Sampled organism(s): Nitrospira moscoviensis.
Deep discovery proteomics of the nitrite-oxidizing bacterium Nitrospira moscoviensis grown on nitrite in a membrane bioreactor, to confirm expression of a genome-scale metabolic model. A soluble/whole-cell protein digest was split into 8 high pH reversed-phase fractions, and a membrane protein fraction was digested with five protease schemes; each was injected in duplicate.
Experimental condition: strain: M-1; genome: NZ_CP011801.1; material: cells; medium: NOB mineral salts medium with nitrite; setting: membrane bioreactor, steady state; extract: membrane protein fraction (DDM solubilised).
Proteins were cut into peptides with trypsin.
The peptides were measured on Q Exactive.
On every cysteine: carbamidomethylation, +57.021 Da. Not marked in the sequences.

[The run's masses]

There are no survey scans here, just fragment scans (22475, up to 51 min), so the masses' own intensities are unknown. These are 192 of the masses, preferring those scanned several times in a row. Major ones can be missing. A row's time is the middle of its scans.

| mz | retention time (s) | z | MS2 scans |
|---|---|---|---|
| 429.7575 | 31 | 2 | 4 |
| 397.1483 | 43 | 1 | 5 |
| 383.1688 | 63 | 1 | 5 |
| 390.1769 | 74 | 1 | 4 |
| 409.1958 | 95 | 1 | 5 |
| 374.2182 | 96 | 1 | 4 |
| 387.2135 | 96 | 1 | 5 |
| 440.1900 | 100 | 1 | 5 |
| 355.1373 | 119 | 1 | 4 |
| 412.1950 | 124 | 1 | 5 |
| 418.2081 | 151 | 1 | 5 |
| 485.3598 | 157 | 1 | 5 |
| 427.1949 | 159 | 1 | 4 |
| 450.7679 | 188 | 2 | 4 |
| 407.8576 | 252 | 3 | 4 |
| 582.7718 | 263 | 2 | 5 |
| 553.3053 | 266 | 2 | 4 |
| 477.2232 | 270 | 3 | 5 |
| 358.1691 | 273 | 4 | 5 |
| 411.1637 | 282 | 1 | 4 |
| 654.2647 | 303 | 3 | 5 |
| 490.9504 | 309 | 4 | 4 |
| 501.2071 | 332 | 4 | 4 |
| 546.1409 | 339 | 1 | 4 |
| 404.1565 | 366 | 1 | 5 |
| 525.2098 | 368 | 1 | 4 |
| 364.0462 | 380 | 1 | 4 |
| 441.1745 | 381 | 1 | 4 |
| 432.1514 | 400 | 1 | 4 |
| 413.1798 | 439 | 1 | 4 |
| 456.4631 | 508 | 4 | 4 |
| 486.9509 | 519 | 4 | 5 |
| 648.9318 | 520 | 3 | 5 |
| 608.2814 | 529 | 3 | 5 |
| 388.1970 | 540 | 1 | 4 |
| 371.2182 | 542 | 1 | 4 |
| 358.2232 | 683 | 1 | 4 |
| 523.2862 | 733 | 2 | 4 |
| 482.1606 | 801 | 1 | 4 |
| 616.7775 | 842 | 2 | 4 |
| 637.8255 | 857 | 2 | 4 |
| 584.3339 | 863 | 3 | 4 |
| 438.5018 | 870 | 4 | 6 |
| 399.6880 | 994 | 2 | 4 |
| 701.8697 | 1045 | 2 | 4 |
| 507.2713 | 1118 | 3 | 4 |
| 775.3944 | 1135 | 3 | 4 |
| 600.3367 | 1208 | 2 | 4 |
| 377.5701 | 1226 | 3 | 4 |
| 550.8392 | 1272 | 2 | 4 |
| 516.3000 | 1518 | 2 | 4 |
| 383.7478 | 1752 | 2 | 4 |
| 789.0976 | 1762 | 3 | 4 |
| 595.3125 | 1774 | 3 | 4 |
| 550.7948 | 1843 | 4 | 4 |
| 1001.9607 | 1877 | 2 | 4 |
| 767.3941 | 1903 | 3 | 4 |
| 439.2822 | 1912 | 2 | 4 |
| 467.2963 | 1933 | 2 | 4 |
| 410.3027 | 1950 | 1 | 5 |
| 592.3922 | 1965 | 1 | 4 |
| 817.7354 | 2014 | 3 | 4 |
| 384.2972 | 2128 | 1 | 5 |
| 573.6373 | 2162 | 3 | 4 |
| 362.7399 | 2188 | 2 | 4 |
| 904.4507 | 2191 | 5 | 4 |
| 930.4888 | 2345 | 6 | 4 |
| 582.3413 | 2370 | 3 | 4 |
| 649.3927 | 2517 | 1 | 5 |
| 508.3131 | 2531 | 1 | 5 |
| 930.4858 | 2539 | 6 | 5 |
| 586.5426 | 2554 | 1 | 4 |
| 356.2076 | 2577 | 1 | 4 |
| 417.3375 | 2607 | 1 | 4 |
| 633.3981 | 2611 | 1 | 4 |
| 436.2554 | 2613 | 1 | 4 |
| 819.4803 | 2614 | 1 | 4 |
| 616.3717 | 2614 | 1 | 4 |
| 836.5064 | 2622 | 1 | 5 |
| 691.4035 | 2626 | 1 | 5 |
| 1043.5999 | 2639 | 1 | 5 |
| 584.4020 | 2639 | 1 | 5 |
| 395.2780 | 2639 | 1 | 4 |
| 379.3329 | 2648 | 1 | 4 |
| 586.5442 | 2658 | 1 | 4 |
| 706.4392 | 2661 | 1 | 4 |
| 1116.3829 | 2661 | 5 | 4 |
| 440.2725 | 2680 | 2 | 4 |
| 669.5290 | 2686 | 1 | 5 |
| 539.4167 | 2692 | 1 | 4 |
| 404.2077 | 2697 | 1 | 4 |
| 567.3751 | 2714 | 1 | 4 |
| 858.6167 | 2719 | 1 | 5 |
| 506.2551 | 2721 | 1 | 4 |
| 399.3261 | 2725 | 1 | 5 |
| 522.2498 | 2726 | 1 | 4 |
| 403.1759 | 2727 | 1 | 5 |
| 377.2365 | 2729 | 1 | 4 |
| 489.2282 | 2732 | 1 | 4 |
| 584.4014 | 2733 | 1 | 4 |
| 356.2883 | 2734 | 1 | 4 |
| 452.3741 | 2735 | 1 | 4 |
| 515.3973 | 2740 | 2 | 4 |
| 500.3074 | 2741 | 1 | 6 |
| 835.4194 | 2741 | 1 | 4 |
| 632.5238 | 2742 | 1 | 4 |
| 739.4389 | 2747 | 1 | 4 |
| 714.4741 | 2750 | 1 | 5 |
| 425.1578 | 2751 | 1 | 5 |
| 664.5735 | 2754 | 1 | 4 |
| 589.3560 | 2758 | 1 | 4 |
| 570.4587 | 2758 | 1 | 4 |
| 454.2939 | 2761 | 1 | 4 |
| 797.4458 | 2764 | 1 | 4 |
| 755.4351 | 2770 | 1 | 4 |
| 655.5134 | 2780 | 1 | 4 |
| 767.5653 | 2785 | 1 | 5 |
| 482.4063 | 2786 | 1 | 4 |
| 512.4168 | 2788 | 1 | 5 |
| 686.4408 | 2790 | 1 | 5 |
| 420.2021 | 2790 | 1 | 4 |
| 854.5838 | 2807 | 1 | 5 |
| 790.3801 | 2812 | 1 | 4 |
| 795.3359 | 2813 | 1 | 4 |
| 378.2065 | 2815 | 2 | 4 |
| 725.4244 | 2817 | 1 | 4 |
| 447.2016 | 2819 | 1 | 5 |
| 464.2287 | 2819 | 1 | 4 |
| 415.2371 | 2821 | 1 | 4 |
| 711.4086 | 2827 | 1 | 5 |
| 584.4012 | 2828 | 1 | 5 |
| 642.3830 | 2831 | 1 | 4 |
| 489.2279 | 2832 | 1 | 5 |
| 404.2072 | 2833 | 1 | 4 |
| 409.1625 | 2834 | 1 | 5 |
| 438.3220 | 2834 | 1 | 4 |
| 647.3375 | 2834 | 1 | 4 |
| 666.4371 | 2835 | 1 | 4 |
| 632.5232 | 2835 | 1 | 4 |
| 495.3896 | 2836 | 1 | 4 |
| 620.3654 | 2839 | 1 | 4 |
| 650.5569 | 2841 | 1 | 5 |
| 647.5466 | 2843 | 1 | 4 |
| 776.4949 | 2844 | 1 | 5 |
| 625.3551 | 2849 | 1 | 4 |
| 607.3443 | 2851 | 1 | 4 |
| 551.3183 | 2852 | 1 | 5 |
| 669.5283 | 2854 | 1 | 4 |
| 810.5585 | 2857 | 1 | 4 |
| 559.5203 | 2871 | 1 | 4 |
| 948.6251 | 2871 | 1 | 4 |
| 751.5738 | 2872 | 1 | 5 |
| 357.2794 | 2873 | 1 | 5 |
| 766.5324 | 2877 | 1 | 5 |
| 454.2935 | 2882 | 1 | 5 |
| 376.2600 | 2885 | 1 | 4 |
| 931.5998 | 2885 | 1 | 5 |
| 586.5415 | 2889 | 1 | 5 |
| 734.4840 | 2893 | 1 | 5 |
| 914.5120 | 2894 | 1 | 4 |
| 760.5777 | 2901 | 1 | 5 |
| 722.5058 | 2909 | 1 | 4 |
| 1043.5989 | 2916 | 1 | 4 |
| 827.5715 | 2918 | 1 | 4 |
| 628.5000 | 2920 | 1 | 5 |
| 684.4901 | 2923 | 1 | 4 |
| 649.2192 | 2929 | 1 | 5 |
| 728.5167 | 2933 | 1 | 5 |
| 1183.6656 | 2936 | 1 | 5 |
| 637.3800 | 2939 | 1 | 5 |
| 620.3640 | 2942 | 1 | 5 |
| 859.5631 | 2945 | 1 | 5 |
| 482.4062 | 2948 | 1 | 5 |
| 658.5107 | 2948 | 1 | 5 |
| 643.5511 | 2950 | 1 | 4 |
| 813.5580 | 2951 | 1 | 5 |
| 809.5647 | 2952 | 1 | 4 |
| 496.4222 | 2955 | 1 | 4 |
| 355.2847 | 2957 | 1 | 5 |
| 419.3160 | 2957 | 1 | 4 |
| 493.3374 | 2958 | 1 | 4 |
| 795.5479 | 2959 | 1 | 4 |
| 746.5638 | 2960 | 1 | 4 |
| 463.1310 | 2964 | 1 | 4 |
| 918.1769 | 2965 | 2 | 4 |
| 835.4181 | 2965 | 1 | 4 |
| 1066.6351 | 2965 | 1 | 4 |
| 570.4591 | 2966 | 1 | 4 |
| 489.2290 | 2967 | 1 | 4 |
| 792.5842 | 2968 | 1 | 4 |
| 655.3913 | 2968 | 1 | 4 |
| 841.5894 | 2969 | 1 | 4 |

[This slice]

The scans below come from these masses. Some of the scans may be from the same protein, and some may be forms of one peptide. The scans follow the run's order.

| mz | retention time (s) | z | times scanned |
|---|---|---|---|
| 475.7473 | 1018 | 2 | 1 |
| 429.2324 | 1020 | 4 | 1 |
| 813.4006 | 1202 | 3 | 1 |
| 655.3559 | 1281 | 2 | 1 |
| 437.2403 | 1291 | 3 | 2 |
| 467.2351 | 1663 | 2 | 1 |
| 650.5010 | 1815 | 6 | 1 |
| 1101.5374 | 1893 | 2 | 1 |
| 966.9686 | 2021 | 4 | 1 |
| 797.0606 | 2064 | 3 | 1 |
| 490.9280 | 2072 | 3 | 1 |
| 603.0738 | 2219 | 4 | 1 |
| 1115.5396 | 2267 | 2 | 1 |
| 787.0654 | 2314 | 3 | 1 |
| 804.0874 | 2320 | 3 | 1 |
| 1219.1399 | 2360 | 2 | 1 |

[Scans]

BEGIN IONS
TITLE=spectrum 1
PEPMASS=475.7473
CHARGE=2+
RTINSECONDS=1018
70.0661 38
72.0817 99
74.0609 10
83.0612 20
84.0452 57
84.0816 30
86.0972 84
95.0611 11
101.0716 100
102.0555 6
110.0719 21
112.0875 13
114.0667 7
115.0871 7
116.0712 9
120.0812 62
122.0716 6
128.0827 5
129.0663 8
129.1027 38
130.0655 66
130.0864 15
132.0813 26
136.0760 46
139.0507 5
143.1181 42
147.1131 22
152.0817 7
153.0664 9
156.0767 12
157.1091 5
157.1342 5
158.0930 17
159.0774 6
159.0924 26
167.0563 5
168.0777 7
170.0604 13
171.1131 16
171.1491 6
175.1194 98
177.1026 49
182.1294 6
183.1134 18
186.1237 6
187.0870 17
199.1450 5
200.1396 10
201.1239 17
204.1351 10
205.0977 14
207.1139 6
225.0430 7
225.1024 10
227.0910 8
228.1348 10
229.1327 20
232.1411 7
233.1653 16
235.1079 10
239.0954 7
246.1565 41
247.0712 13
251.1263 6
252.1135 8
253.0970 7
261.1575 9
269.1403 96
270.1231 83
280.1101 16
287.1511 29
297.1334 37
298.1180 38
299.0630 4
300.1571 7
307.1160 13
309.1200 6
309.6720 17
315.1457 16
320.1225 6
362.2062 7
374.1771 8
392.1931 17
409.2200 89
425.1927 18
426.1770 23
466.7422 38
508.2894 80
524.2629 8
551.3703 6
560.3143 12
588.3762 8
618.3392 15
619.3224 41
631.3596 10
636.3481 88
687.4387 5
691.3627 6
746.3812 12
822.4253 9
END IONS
Top hit: QWQVYAR
Assignment confidence: confident, 99%
Source protein: Putative Vitamin B12 transporter BtuB (NITMOv2_1830, A0A0K2GBC1)
Marked peaks:
mz,ion
72.0817,Imm-V
84.0452,Imm-Q-NH3
101.0716,a1
112.0875,Imm-R-NH3
136.0760,Imm-Y
157.1091,y1-H2O
158.0930,y1-NH3
159.0924,Imm-W
175.1194,y1
200.1396,internal-QV-CO
207.1139,internal-YA-CO
228.1348,internal-QV
229.1327,y2-NH3
235.1079,internal-YA
246.1565,y2
287.1511,a2
297.1334,b2-H2O
298.1180,b2-NH3
315.1457,b2
392.1931,y3-NH3
409.2200,y3
425.1927,b3-H2O
426.1770,b3-NH3
466.7422,p-H2O++
508.2894,y4
524.2629,b4-H2O
619.3224,y5-NH3
636.3481,y5
822.4253,y6

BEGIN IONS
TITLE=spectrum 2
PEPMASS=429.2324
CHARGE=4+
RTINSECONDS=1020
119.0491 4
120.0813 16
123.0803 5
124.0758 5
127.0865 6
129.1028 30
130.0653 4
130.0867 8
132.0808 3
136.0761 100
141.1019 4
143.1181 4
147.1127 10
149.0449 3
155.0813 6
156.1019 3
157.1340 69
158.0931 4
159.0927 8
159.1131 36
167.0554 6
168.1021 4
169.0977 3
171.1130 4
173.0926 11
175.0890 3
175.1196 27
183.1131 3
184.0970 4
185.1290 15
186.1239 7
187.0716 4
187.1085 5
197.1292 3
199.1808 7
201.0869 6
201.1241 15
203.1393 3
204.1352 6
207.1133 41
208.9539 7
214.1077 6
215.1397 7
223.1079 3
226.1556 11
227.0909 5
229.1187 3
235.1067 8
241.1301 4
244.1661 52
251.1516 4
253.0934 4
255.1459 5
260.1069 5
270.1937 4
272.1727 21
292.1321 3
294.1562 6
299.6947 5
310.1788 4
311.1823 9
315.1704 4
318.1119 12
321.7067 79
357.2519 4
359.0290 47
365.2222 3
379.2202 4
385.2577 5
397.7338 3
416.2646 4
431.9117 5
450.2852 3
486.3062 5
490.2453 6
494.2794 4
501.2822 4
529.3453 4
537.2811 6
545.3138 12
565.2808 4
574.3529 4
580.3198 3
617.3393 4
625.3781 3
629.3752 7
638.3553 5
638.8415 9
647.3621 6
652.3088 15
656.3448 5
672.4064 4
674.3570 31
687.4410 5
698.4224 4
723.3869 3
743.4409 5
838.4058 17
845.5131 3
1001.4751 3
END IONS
Top hit: AYSVPGRPEN(+0.98)TRLPR
Assignment confidence: confident, 98%
Source protein: Putative Vitamin B12 transporter BtuB (NITMOv2_1830, A0A0K2GBC1)
Marked peaks:
mz,ion
136.0761,Imm-Y
158.0931,y1-NH3
175.1196,y1
207.1133,a2
235.1067,b2
255.1459,y2-NH3
272.1727,y2
311.1823,internal-PGR
321.7067,y5++
379.2202,y6++
385.2577,y3
431.9117,y11+++
537.2811,internal-PGRPE
625.3781,y5-NH3
638.3553,y11-H2O++
638.8415,y11-NH3++
647.3621,y11++
652.3088,internal-PGRPEN(+0.98)

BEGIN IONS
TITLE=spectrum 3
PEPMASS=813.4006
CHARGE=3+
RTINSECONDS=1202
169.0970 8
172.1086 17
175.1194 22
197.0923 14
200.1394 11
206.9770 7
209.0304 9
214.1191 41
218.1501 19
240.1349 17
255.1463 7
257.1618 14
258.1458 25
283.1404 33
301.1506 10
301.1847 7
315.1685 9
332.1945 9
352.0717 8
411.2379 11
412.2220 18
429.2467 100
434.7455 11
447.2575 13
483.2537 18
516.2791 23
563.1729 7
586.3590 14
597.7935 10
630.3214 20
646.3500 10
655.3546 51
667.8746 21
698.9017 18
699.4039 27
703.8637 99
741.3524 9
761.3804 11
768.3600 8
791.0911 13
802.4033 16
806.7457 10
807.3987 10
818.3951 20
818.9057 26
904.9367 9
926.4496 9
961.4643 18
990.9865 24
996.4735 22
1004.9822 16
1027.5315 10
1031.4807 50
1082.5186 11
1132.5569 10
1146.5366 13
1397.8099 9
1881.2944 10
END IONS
Top hit: VNLDYRFVGARN(+0.98)NDTANSPGQK picked at isotope +1
Assignment confidence: probable, 85%
Source protein: Putative Vitamin B12 transporter BtuB (NITMOv2_1830, A0A0K2GBC1)
Marked peaks:
mz,ion
197.0923,b2-NH3
214.1191,b2
257.1618,y2-H2O
258.1458,y2-NH3
283.1404,internal-PGQ
315.1685,y3-NH3
332.1945,y3
411.2379,y4-H2O
412.2220,y4-NH3
429.2467,y4
516.2791,y5
630.3214,y6
646.3500,b11++
703.8637,b12++
802.4033,y8
807.3987,p-NH3+++
818.3951,b14++
961.4643,b17++
996.4735,b18-NH3++
1004.9822,b18++
1031.4807,y10

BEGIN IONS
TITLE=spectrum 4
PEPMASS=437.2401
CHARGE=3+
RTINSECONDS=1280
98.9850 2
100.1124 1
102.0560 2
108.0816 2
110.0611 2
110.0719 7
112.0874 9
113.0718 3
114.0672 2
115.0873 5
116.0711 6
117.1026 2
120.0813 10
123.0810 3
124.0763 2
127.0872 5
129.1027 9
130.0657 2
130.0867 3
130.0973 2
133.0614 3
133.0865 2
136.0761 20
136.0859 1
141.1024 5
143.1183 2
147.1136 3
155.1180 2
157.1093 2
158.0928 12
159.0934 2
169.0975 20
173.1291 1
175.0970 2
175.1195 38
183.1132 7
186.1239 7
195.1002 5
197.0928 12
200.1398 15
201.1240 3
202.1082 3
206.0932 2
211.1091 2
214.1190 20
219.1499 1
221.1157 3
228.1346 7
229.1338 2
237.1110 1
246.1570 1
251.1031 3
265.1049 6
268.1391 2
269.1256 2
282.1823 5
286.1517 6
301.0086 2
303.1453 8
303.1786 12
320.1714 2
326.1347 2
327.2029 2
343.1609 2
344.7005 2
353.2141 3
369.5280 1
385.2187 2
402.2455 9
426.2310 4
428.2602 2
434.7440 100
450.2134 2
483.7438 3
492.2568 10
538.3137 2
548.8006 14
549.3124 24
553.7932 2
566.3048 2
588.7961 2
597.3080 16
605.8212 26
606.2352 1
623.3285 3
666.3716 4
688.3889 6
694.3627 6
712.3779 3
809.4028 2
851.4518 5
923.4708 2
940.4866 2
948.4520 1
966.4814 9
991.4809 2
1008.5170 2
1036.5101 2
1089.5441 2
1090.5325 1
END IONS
Top hit: VNLDYRFVGAR
Assignment confidence: confident, 99%
Source protein: Putative Vitamin B12 transporter BtuB (NITMOv2_1830, A0A0K2GBC1)
Marked peaks:
mz,ion
112.0874,Imm-R-NH3
120.0813,Imm-F
136.0761,Imm-Y
157.1093,y1-H2O
158.0928,y1-NH3
175.1195,y1
186.1239,a2
197.0928,b2-NH3
200.1398,internal-NL-CO
214.1190,b2
228.1346,internal-NL
246.1570,y2
286.1517,y3-NH3
303.1786,y3
320.1714,internal-YR
327.2029,b3
343.1609,internal-NLD
344.7005,y6-NH3++
353.2141,y6++
385.2187,y4-NH3
402.2455,y4
426.2310,y7-NH3++
434.7440,y7++
483.7438,y8-NH3++
492.2568,y8++
548.8006,y9++
549.3124,y5
597.3080,y10-NH3++
605.8212,y10++
688.3889,y6-NH3
851.4518,y7-NH3
966.4814,y8-NH3

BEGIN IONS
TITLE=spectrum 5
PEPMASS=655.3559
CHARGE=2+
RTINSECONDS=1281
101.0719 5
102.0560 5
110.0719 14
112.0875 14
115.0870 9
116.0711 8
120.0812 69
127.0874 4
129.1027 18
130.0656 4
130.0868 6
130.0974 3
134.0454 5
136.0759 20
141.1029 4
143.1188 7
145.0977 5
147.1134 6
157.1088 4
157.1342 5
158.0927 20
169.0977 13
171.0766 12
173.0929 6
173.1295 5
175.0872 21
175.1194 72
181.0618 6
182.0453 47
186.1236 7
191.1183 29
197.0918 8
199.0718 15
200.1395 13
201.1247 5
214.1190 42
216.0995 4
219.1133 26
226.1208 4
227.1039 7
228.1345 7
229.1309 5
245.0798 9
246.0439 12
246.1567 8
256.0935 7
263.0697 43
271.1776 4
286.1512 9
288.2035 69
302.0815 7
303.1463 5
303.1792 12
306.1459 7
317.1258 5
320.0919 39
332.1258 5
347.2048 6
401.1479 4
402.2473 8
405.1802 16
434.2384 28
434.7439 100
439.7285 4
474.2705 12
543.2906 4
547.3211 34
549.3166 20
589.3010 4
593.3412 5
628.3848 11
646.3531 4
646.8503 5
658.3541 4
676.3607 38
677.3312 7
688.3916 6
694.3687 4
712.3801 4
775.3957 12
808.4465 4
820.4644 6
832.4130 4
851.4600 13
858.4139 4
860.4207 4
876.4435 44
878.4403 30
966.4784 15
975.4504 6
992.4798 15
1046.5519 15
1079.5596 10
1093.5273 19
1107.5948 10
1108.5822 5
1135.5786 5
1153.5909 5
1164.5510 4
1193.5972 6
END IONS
Same neutral mass as scan 4, at another charge and at about the same time. The peaks in common include scan 4's b2, y1, y2, y3, y4, y5 and y7++.
Top hit: VNLDYRFVGAR
Assignment confidence: confident, 99%
Source protein: Putative Vitamin B12 transporter BtuB (NITMOv2_1830, A0A0K2GBC1)
Marked peaks:
mz,ion
112.0875,Imm-R-NH3
120.0812,Imm-F
136.0759,Imm-Y
157.1088,y1-H2O
158.0927,y1-NH3
175.1194,y1
186.1236,a2
197.0918,b2-NH3
214.1190,b2
228.1345,internal-VGA
229.1309,y2-NH3
246.1567,y2
286.1512,y3-NH3
303.1792,y3
402.2473,y4
434.7439,y7++
549.3166,y5
646.3531,p-H2O++
646.8503,p-H2O++ M+1
688.3916,y6-NH3
851.4600,y7-NH3
966.4784,y8-NH3
1046.5519,b9-H2O
1079.5596,y9-NH3
Likely interfering peptide: DM(+15.99)GITVSDADLR, 2+, precursor 654.81. Ions: b2 263.0697, y2 288.2035, b3 320.0919, y4 474.2705, y7 775.3957, y8 876.4435

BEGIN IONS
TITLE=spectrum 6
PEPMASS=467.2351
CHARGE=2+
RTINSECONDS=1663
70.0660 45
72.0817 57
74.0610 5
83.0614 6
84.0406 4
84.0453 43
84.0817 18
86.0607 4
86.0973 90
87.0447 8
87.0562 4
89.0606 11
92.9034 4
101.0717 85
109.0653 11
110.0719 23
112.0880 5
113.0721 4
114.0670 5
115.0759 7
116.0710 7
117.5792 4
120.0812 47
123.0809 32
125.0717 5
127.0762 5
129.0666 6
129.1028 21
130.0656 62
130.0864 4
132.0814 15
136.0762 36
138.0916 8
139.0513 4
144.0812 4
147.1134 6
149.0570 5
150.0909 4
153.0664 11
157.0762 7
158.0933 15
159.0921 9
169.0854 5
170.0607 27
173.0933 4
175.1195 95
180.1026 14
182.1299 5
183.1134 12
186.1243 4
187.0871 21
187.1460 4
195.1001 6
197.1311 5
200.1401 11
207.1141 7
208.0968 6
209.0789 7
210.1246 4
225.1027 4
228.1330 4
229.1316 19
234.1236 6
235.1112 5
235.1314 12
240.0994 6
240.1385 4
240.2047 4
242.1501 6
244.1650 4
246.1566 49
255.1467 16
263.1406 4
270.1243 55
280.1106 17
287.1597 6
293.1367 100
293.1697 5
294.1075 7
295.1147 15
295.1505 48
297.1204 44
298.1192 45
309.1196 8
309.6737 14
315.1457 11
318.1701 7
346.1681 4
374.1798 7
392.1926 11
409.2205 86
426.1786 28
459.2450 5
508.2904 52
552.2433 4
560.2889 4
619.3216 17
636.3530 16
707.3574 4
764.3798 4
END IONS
Compared with scan 1, this peptide measures about 17.02 Da lighter. Recurring here: scan 1's y1, y2, y3, y4 and y5. Moved by the same mass: scan 1's b2 to 298.1192.
Top hit: (-17.03)-QWQVYAR
Assignment confidence: confident, 99%
Source protein: Putative Vitamin B12 transporter BtuB (NITMOv2_1830, A0A0K2GBC1)
Marked peaks:
mz,ion
72.0817,Imm-V
84.0453,a1
101.0717,Imm-Q
112.0880,Imm-R-NH3
136.0762,Imm-Y
158.0933,y1-NH3
159.0921,Imm-W
175.1195,y1
229.1316,y2-NH3
246.1566,y2
270.1243,a2
280.1106,b2-H2O
298.1192,b2
392.1926,y3-NH3
409.2205,y3
426.1786,b3
508.2904,y4
619.3216,y5-NH3
636.3530,y5

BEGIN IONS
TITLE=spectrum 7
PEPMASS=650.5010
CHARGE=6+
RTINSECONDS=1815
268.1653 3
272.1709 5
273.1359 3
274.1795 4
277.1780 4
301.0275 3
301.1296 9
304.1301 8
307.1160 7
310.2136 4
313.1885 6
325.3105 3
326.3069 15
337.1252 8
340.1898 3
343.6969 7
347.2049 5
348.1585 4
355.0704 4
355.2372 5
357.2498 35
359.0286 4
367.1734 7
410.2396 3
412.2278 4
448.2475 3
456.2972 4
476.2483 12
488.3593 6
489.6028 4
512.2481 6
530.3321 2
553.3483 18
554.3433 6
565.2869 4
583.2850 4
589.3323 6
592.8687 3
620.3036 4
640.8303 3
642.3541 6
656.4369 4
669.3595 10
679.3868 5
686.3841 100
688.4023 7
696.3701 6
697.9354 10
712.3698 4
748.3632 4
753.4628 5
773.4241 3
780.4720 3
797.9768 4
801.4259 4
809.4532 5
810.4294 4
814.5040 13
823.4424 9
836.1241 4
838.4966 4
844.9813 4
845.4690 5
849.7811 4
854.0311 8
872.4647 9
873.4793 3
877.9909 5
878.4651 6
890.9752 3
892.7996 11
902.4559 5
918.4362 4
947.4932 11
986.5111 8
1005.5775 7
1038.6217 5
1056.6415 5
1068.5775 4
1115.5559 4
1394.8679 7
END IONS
Top hit: AYSVPGRPENTRLPRWPFDQATAGLEYHPIETAR picked at isotope +2
Assignment confidence: unlikely, 35%
Other contenders: AYSVPGRPEN(+0.98)TRLPRWPFDQATAGLEYHPIETAR picked at isotope +1 [unlikely, 20%]; AYSVPGRPENTRLPRWPFDQ(+0.98)ATAGLEYHPIETAR picked at isotope +1 [unlikely, 5%]
The extra dalton could be deamidation or an isotope peak.
Source protein: Putative Vitamin B12 transporter BtuB (NITMOv2_1830, A0A0K2GBC1), if the peptide is right
Marked peaks under the best match:
mz,ion
304.1301,b3-H2O
340.1898,internal-PIE
343.6969,y6++
347.2049,y3
412.2278,y7++
476.2483,y4
589.3323,y5
669.3595,y6-NH3
686.3841,y6
810.4294,b8-H2O
823.4424,y7
986.5111,y8
1115.5559,y9

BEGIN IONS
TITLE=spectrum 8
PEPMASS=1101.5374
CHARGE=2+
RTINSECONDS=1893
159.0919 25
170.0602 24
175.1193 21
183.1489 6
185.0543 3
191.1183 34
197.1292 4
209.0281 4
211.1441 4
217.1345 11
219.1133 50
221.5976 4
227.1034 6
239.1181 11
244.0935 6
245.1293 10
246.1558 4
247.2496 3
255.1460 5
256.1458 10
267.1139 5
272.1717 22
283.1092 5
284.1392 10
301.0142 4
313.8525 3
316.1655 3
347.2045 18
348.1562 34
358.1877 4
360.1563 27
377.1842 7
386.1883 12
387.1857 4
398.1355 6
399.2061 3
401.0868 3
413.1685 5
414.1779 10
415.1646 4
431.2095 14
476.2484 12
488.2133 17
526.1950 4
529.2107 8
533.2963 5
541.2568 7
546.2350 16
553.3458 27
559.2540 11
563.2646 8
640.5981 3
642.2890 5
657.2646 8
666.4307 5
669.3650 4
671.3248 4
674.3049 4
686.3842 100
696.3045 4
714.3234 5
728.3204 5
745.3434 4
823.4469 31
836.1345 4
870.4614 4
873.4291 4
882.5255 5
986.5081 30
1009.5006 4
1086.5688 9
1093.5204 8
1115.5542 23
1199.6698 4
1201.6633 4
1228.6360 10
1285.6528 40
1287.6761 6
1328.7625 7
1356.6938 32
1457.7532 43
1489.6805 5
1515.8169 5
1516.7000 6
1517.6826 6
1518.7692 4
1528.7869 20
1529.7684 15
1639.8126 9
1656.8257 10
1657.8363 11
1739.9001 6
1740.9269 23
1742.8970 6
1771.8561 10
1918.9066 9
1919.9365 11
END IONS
Top hit: WPFDQATAGLEYHPIETAR
Assignment confidence: confident, 99%
Source protein: Putative Vitamin B12 transporter BtuB (NITMOv2_1830, A0A0K2GBC1)
Marked peaks:
mz,ion
159.0919,Imm-W
175.1193,y1
183.1489,internal-PI-CO
211.1441,internal-PI
217.1345,internal-PF-CO
244.0935,internal-DQ
245.1293,internal-PF
246.1558,y2
256.1458,a2
284.1392,b2
347.2045,y3
360.1563,internal-PFD
431.2095,b3
476.2484,y4
488.2133,internal-PFDQ
546.2350,b4
559.2540,internal-PFDQA
657.2646,b5-NH3
669.3650,y6-NH3
674.3049,b5
686.3842,y6
745.3434,b6
823.4469,y7
986.5081,y8
1115.5542,y9
1228.6360,y10
1285.6528,y11
1356.6938,y12
1457.7532,y13
1516.7000,b13
1528.7869,y14
1639.8126,y15-NH3
1656.8257,y15
1657.8363,y15 M+1
1771.8561,y16
1918.9066,y17

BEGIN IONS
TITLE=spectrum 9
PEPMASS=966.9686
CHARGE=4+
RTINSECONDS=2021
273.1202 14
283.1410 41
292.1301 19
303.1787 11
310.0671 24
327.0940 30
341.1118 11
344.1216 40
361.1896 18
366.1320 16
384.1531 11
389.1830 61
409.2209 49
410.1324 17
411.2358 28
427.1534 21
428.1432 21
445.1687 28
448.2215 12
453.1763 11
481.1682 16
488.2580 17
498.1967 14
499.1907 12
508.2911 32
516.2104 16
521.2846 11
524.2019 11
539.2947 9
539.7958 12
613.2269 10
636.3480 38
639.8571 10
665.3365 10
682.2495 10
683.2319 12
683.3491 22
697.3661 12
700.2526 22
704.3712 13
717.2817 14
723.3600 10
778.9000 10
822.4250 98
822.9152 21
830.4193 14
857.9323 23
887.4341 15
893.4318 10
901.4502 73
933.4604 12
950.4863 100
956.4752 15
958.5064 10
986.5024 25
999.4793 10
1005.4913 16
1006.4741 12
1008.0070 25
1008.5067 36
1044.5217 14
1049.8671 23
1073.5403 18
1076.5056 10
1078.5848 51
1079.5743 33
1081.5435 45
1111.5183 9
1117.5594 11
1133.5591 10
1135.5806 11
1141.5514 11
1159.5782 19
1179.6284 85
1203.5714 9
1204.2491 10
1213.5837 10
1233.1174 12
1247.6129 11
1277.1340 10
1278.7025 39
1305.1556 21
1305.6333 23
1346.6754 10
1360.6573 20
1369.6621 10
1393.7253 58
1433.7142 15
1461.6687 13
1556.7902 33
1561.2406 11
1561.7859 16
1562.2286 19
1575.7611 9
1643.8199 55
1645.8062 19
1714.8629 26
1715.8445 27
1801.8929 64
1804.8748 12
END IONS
Top hit: NNDTANSPGQKQGSFGVFNVSASYDVTKQWQVYAR picked at isotope +1
Assignment confidence: likely, 75%
Other contenders: NNDTANSPGQKQ(+0.98)GSFGVFNVSASYDVTKQWQVYAR [unlikely, 10%]
The extra dalton could be deamidation or an isotope peak.
Source protein: Putative Vitamin B12 transporter BtuB (NITMOv2_1830, A0A0K2GBC1)
Marked peaks under the best match:
mz,ion
273.1202,internal-ANS
283.1410,internal-PGQ
292.1301,internal-GSF
327.0940,b3-NH3
344.1216,b3
361.1896,internal-VFN
366.1320,internal-SYD
409.2209,y3
411.2358,internal-PGQK
427.1534,b4-H2O
428.1432,b4-NH3
445.1687,b4
448.2215,internal-FNVS
498.1967,b5-H2O
508.2911,y4
516.2104,b5
539.2947,internal-PGQKQ
539.7958,y8++
613.2269,b6-NH3
636.3480,y5
639.8571,y10++
697.3661,y11++
700.2526,b7-NH3
717.2817,b7
778.9000,y12++
822.4250,y6
857.9323,y14++
901.4502,y15++
933.4604,y7-NH3
950.4863,y7
1008.0070,y17++
1008.5067,y17++ M+1
1049.8671,y28+++
1078.5848,y8
1081.5435,y18++
1159.5782,y20++
1179.6284,y9
1233.1174,y21++
1278.7025,y10
1305.1556,y23++
1360.6573,y24-NH3++
1393.7253,y11
1556.7902,y12
1643.8199,y13
1714.8629,y14
1801.8929,y15

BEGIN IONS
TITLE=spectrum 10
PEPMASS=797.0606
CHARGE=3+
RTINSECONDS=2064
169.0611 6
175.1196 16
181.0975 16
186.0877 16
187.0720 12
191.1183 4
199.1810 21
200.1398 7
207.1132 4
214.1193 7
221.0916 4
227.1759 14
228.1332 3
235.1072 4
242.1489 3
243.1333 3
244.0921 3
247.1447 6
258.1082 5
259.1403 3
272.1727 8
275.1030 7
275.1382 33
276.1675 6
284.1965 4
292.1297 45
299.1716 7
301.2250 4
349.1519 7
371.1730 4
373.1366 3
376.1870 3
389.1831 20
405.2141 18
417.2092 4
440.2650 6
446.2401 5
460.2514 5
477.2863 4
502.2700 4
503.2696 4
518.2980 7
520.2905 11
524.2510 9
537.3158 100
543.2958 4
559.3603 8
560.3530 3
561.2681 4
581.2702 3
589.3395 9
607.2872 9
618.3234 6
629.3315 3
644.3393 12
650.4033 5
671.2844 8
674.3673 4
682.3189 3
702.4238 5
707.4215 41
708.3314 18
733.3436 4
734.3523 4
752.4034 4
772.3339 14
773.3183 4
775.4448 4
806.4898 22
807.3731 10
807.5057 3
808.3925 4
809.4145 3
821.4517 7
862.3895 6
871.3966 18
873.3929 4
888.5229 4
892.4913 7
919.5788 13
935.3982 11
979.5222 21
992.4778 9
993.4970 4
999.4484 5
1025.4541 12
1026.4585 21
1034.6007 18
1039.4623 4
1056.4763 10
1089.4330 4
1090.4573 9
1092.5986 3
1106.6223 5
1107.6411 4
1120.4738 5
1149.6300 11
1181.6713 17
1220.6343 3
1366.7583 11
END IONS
Top hit: YQIIKELFAYGQYTM(+15.99)TM(+15.99)TR
Assignment confidence: confident, 99%
Source protein: Putative Vitamin B12 transporter BtuB (NITMOv2_1830, A0A0K2GBC1)
Marked peaks:
mz,ion
175.1196,y1
259.1403,y2-NH3
275.1030,b2-NH3
276.1675,y2
292.1297,b2
405.2141,b3
460.2514,y4-CH4SO
518.2980,b4
524.2510,y4
607.2872,y5-CH4SO
671.2844,y5
708.3314,y6-CH4SO
772.3339,y6
809.4145,b13++
871.3966,y7-CH4SO
888.5229,b7
935.3982,y7
1056.4763,y9-CH4SO
1106.6223,b9
1120.4738,y9
Likely interfering peptide: LLGQFDLVGIPPAPR, 2+, precursor 796.97. Ions: b2 227.1759, y2 272.1727, b3 284.1965, y4 440.2650, y5 537.3158, y6 650.4033, y7 707.4215, y8 806.4898, y9 919.5788, y10 1034.6007, y11 1181.6713, y13 1366.7583

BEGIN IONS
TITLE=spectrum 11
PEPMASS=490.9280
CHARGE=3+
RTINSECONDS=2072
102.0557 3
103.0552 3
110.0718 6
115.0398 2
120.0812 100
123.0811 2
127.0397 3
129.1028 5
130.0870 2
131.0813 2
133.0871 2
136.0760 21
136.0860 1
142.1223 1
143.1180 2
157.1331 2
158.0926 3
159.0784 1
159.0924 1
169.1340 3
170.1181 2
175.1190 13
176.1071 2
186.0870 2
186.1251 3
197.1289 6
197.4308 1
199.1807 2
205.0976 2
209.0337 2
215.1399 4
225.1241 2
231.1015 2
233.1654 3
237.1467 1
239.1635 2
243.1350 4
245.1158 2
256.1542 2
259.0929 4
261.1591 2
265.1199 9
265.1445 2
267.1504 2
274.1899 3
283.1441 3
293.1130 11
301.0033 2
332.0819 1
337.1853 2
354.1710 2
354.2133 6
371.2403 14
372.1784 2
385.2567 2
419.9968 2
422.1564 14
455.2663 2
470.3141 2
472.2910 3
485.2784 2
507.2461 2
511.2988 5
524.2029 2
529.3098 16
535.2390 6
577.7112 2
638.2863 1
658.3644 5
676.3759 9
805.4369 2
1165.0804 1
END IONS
Top hit: YEEILFFGTPVR
Assignment confidence: confident, 99%
Source protein: Putative Vitamin B12 transporter BtuB (NITMOv2_1830, A0A0K2GBC1)
Marked peaks:
mz,ion
102.0557,Imm-E
120.0812,Imm-F
131.0813,internal-GT-CO
136.0760,Imm-Y
158.0926,y1-NH3
159.0784,internal-GT
169.1340,internal-PV-CO
175.1190,y1
186.1251,y3++
197.1289,internal-PV
205.0976,internal-FG
215.1399,internal-EI-CO
225.1241,internal-EI-H2O
233.1654,internal-LF-CO
243.1350,internal-EI
256.1542,y5-H2O++
259.0929,internal-EE
261.1591,internal-LF
265.1199,a2
274.1899,y2
293.1130,b2
354.2133,y3-NH3
371.2403,y3
372.1784,internal-EEI
422.1564,b3
455.2663,y4-NH3
472.2910,y4
507.2461,a4
511.2988,y5-H2O
529.3098,y5
535.2390,b4
658.3644,y6-H2O
676.3759,y6
805.4369,y7-H2O

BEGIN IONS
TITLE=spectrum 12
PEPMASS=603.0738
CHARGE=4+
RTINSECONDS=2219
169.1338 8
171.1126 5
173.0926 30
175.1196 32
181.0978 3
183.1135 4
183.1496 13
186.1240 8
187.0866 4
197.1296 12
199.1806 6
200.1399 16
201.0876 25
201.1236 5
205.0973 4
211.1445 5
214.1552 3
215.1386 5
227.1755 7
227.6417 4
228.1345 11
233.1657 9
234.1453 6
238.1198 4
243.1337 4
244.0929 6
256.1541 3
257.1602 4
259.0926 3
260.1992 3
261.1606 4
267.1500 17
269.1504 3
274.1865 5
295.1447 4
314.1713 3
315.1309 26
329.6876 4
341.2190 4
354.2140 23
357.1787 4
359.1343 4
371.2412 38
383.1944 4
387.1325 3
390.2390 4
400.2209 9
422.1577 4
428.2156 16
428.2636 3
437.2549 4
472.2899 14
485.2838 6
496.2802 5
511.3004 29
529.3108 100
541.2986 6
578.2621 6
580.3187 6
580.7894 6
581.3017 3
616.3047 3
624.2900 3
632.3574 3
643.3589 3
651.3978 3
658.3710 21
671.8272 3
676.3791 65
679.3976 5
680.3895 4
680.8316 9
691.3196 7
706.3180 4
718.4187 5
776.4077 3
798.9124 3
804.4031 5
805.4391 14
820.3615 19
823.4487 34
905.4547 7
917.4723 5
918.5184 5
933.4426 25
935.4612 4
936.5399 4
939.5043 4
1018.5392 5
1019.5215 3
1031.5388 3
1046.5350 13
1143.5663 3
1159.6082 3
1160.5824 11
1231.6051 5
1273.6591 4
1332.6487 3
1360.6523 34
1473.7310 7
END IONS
Compared with scan 11, this peptide measures about 938.50 Da heavier. The peaks in common include that scan's y1, y2, y3, y3++, y4, y5 and y6. Shifted by that mass: that scan's b2 to 1231.6051 (b10 here), b3 to 1360.6523 (b11 here), b4 to 1473.7310 (b12 here).
Top hit: AENLLNQRYEEILFFGTPVR
Assignment confidence: confident, 99%
Source protein: Putative Vitamin B12 transporter BtuB (NITMOv2_1830, A0A0K2GBC1)
Marked peaks:
mz,ion
169.1338,internal-PV-CO
173.0926,a2
175.1196,y1
186.1240,y3++
197.1296,internal-PV
199.1806,internal-LL-CO
201.0876,b2
205.0973,internal-FG
215.1386,internal-EI-CO
227.1755,internal-LL
227.6417,y4-H2O++
228.1345,y4-NH3++
233.1657,internal-LF-CO
243.1337,internal-EI
244.0929,internal-EN
256.1541,y5-H2O++
257.1602,y2-NH3
259.0926,internal-EE
261.1606,internal-LF
267.1500,internal-FF-CO
274.1865,y2
295.1447,internal-FF
315.1309,b3
329.6876,y6-H2O++
341.2190,internal-NLL
354.2140,y3-NH3
357.1787,internal-ENL
371.2412,y3
400.2209,a4
422.1577,internal-YEE
428.2156,b4
472.2899,y4
511.3004,y5-H2O
529.3108,y5
541.2986,b5
578.2621,internal-RYEE
616.3047,b10++
658.3710,y6-H2O
671.8272,b11-H2O++
676.3791,y6
680.8316,b11++
805.4391,y7-H2O
823.4487,y7
918.5184,y8-H2O
936.5399,y8
939.5043,b8
1231.6051,b10
1360.6523,b11
1473.7310,b12

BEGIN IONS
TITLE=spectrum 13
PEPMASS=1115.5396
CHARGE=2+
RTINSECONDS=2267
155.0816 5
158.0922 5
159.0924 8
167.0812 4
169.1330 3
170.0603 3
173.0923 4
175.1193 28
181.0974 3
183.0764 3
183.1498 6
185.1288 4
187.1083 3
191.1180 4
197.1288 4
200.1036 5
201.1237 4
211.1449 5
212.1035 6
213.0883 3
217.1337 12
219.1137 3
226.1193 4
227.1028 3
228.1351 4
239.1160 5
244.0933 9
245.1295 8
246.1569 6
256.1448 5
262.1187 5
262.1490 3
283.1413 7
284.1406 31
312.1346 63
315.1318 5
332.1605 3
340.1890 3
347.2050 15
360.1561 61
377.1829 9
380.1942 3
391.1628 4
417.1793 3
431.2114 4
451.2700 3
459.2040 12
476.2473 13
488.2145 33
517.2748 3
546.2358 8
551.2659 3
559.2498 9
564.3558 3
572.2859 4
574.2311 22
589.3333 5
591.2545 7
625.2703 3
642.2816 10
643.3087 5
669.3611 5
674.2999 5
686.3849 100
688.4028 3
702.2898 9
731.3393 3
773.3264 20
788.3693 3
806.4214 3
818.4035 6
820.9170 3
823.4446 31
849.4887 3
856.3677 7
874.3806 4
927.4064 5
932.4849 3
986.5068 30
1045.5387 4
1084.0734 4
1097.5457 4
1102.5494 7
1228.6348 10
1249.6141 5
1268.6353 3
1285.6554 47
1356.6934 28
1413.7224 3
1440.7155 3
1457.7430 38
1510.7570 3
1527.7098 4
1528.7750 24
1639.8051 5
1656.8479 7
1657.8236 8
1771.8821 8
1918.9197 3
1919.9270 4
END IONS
Against scan 8, this peptide measures about 28.00 Da heavier. Recurring here: that scan's y8, y10, y11, y12, y13, y14, y15 and y17. Shifted by that mass: that scan's b2 to 312.1346, b3 to 459.2040, b4 to 574.2311.
Top hit: (+27.99)-WPFDQATAGLEYHPIETAR
Assignment confidence: probable, 90%
Source protein: Putative Vitamin B12 transporter BtuB (NITMOv2_1830, A0A0K2GBC1)
Marked peaks:
mz,ion
155.0816,internal-AT-H2O
158.0922,y1-NH3
159.0924,Imm-W
173.0923,internal-AT
175.1193,y1
183.1498,internal-PI-CO
200.1036,internal-QA
211.1449,internal-PI
217.1337,internal-PF-CO
244.0933,internal-DQ
245.1295,internal-PF
246.1569,y2
284.1406,a2
312.1346,b2
315.1318,internal-DQA
340.1890,internal-PIE
347.2050,y3
360.1561,internal-PFD
391.1628,internal-FDQ
431.2114,a3
459.2040,b3
476.2473,y4
488.2145,internal-PFDQ
546.2358,a4
559.2498,internal-PFDQA
574.2311,b4
589.3333,y5
669.3611,y6-NH3
674.2999,a5
686.3849,y6
702.2898,b5
773.3264,b6
806.4214,y7-NH3
823.4446,y7
856.3677,b7-H2O
874.3806,b7
927.4064,b8-H2O
986.5068,y8
1097.5457,y9-H2O
1228.6348,y10
1268.6353,y11-NH3
1285.6554,y11
1356.6934,y12
1440.7155,y13-NH3
1457.7430,y13
1510.7570,y14-H2O
1528.7750,y14
1639.8051,y15-NH3
1656.8479,y15
1918.9197,y17
1919.9270,y17 M+1

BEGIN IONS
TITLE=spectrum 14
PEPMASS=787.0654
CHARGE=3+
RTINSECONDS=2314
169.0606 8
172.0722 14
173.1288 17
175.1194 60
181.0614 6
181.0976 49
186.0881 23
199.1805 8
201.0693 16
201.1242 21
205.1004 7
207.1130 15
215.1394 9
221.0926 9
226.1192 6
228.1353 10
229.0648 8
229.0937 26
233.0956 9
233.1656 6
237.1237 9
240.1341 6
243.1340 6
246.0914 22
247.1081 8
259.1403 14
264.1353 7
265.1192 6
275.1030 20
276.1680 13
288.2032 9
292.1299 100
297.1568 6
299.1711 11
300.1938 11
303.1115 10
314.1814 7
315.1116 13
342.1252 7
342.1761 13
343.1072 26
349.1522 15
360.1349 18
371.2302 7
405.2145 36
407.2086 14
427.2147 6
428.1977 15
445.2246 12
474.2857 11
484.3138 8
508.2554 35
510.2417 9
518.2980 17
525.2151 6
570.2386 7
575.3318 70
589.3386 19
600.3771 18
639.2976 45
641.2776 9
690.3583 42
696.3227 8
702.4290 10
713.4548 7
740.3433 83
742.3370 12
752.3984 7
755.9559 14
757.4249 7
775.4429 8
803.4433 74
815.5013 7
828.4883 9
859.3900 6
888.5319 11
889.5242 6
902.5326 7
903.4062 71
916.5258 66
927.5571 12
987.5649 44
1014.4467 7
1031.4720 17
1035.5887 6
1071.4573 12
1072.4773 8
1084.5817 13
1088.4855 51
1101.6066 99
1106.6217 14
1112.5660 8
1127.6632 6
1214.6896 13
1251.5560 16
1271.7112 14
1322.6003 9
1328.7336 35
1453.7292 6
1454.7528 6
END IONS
Top hit: YQIIKELFAYGQYTMTMTR picked at isotope +2
Assignment confidence: confident, 99%
Source protein: Putative Vitamin B12 transporter BtuB (NITMOv2_1830, A0A0K2GBC1)
Marked peaks:
mz,ion
175.1194,y1
259.1403,y2-NH3
264.1353,a2
275.1030,b2-NH3
276.1680,y2
292.1299,b2
349.1522,internal-YGQ
371.2302,internal-IKE
405.2145,b3
407.2086,y3
484.3138,internal-IIKE
508.2554,y4
518.2980,b4
639.2976,y5
740.3433,y6
757.4249,b6-H2O
775.4429,b6
888.5319,b7
903.4062,y7
1014.4467,y8-NH3
1031.4720,y8
1035.5887,b8
1071.4573,y9-NH3
1088.4855,y9
1106.6217,b9
1251.5560,y10
1322.6003,y11
1454.7528,b12

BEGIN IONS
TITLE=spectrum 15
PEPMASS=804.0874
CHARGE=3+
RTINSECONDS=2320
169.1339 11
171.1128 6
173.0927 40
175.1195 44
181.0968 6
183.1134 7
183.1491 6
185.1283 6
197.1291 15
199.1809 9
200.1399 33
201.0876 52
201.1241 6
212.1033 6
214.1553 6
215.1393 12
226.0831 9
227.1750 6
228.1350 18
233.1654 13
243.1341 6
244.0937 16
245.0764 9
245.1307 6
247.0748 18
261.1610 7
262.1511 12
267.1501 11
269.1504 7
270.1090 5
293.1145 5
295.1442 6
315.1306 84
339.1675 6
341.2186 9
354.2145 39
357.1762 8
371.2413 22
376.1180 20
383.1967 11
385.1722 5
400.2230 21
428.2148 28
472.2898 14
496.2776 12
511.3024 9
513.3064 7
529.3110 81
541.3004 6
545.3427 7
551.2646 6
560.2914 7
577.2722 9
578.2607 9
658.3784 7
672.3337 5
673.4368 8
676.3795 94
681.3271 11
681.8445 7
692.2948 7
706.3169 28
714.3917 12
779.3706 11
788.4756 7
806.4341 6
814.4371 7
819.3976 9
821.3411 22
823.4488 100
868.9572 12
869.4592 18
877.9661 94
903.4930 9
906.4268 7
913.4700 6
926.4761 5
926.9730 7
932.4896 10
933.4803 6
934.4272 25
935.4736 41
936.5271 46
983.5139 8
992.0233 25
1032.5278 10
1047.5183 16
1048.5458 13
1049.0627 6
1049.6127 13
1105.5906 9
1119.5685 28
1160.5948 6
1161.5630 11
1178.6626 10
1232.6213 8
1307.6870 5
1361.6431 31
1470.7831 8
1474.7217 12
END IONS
Against scan 12, the neutral mass is about 0.97 Da heavier. Recurring here: scan 12's b5, y1, y3, y4, y5, y6, y7 and y8. Moved by the same mass, divided by the ion's charge: that scan's b11 to 1361.6431, b11++ to 681.3271, b12 to 1474.7217.
Top hit: AENLLN(+0.98)QRYEEILFFGTPVR
Assignment confidence: confident, 98%
Source protein: Putative Vitamin B12 transporter BtuB (NITMOv2_1830, A0A0K2GBC1)
Marked peaks:
mz,ion
169.1339,internal-PV-CO
173.0927,a2
175.1195,y1
197.1291,internal-PV
199.1809,internal-LL-CO
201.0876,b2
215.1393,internal-EI-CO
226.0831,internal-EN-H2O
227.1750,internal-LL
228.1350,y4-NH3++
233.1654,internal-LF-CO
243.1341,internal-EI
244.0937,internal-EN
261.1610,internal-LF
267.1501,internal-FF-CO
293.1145,internal-YE
295.1442,internal-FF
315.1306,b3
339.1675,internal-ENL-H2O
341.2186,internal-NLL
354.2145,y3-NH3
357.1762,internal-ENL
371.2413,y3
400.2230,a4
428.2148,b4
472.2898,y4
511.3024,y5-H2O
513.3064,a5
529.3110,y5
541.3004,b5
577.2722,internal-QRYE
578.2607,internal-RYEE
676.3795,y6
681.3271,b11++
823.4488,y7
868.9572,y14-H2O++
869.4592,y14-NH3++
877.9661,y14++
926.4761,y15-H2O++
926.9730,y15-NH3++
935.4736,y15++
936.5271,y8
983.5139,y16-NH3++
992.0233,y16++
1049.6127,y9
1105.5906,y18++
1178.6626,y10
1361.6431,b11
1474.7217,b12

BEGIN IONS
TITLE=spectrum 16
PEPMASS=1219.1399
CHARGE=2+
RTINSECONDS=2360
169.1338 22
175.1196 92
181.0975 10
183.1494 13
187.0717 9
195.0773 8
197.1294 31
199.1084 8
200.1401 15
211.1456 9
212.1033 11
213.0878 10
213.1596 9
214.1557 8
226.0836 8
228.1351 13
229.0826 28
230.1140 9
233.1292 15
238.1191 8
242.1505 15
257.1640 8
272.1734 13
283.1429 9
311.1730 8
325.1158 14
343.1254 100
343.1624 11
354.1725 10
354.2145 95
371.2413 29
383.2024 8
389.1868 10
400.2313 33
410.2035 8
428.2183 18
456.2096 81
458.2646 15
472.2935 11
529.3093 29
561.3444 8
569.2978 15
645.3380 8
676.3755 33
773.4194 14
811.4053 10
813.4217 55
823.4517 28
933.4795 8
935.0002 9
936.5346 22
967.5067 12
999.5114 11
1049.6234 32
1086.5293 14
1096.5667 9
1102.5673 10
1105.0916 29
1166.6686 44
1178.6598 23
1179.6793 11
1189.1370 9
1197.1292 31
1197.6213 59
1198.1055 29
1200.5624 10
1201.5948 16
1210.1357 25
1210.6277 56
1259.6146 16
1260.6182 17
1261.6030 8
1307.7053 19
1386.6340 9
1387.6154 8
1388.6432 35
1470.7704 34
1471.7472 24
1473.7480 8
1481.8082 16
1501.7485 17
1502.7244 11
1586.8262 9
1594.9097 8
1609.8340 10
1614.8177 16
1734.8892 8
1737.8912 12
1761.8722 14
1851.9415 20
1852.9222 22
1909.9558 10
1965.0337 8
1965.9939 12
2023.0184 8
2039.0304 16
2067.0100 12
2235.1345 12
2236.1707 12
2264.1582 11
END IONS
Compared with scan 12, this peptide measures about 28.00 Da heavier. Shared peaks include scan 12's y1, y3, y4, y5, y6, y7 and y8. Shifted by that mass: that scan's b2 to 229.0826, b3 to 343.1254, b4 to 456.2096, b5 to 569.2978, b8 to 967.5067.
Top hit: (+27.99)-AENLLNQRYEEILFFGTPVR
Assignment confidence: probable, 90%
Source protein: Putative Vitamin B12 transporter BtuB (NITMOv2_1830, A0A0K2GBC1)
Marked peaks:
mz,ion
169.1338,internal-PV-CO
175.1196,y1
181.0975,internal-TP-H2O
197.1294,internal-PV
199.1084,internal-TP
200.1401,internal-NL-CO
228.1351,internal-NL
229.0826,b2
257.1640,y2-NH3
325.1158,b3-H2O
343.1254,b3
354.2145,y3-NH3
371.2413,y3
428.2183,a4
456.2096,b4
472.2935,y4
529.3093,y5
569.2978,b5
645.3380,y11-H2O++
676.3755,y6
811.4053,b7
823.4517,y7
935.0002,y15++
936.5346,y8
967.5067,b8
1049.6234,y9
1096.5667,y18-NH3++
1105.0916,y18++
1178.6598,y10
1210.1357,p-H2O++
1210.6277,p-NH3++
1259.6146,b10
1260.6182,b10 M+1
1307.7053,y11
1388.6432,b11
1470.7704,y12
1473.7480,a12
1501.7485,b12
1586.8262,a13
1609.8340,y13-NH3
1614.8177,b13
1737.8912,y14-NH3
1761.8722,b14
1851.9415,y15-NH3
1965.0337,y16-NH3
1965.9939,b16
2039.0304,a17
2067.0100,b17

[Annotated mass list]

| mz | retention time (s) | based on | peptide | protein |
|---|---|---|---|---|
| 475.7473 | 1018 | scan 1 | QWQVYAR | Putative Vitamin B12 transporter BtuB (A0A0K2GBC1) |
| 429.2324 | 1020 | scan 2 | AYSVPGRPEN(+0.98)TRLPR | Putative Vitamin B12 transporter BtuB (A0A0K2GBC1) |
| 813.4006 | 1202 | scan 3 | VNLDYRFVGARN(+0.98)NDTANSPGQK picked at isotope +1 | Putative Vitamin B12 transporter BtuB (A0A0K2GBC1) |
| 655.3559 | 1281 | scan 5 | VNLDYRFVGAR | Putative Vitamin B12 transporter BtuB (A0A0K2GBC1) |
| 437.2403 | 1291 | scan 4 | VNLDYRFVGAR | Putative Vitamin B12 transporter BtuB (A0A0K2GBC1) |
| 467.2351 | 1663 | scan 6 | (-17.03)-QWQVYAR | Putative Vitamin B12 transporter BtuB (A0A0K2GBC1) |
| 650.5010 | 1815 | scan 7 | AYSVPGRPENTRLPRWPFDQATAGLEYHPIETAR picked at isotope +2 (only a guess) | Putative Vitamin B12 transporter BtuB (A0A0K2GBC1), if the peptide is right |
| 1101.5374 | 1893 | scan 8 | WPFDQATAGLEYHPIETAR | Putative Vitamin B12 transporter BtuB (A0A0K2GBC1) |
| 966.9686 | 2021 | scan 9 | NNDTANSPGQKQGSFGVFNVSASYDVTKQWQVYAR picked at isotope +1 (uncertain) | Putative Vitamin B12 transporter BtuB (A0A0K2GBC1) |
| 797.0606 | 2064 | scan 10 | YQIIKELFAYGQYTM(+15.99)TM(+15.99)TR | Putative Vitamin B12 transporter BtuB (A0A0K2GBC1) |
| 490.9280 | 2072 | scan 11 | YEEILFFGTPVR | Putative Vitamin B12 transporter BtuB (A0A0K2GBC1) |
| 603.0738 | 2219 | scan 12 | AENLLNQRYEEILFFGTPVR | Putative Vitamin B12 transporter BtuB (A0A0K2GBC1) |
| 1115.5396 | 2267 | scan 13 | (+27.99)-WPFDQATAGLEYHPIETAR | Putative Vitamin B12 transporter BtuB (A0A0K2GBC1) |
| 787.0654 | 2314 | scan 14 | YQIIKELFAYGQYTMTMTR picked at isotope +2 | Putative Vitamin B12 transporter BtuB (A0A0K2GBC1) |
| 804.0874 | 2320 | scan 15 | AENLLN(+0.98)QRYEEILFFGTPVR | Putative Vitamin B12 transporter BtuB (A0A0K2GBC1) |
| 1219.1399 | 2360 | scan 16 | (+27.99)-AENLLNQRYEEILFFGTPVR | Putative Vitamin B12 transporter BtuB (A0A0K2GBC1) |

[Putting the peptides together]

- Scans 1, 2, 3, 4, 5, 6, 8, 9, 10, 11, 12, 13, 14, 15 and 16: 9 peptides of Putative Vitamin B12 transporter BtuB (NITMOv2_1830, A0A0K2GBC1). These scans cover residues 546-664 of its 674 residues. Scan 7 may belong here too.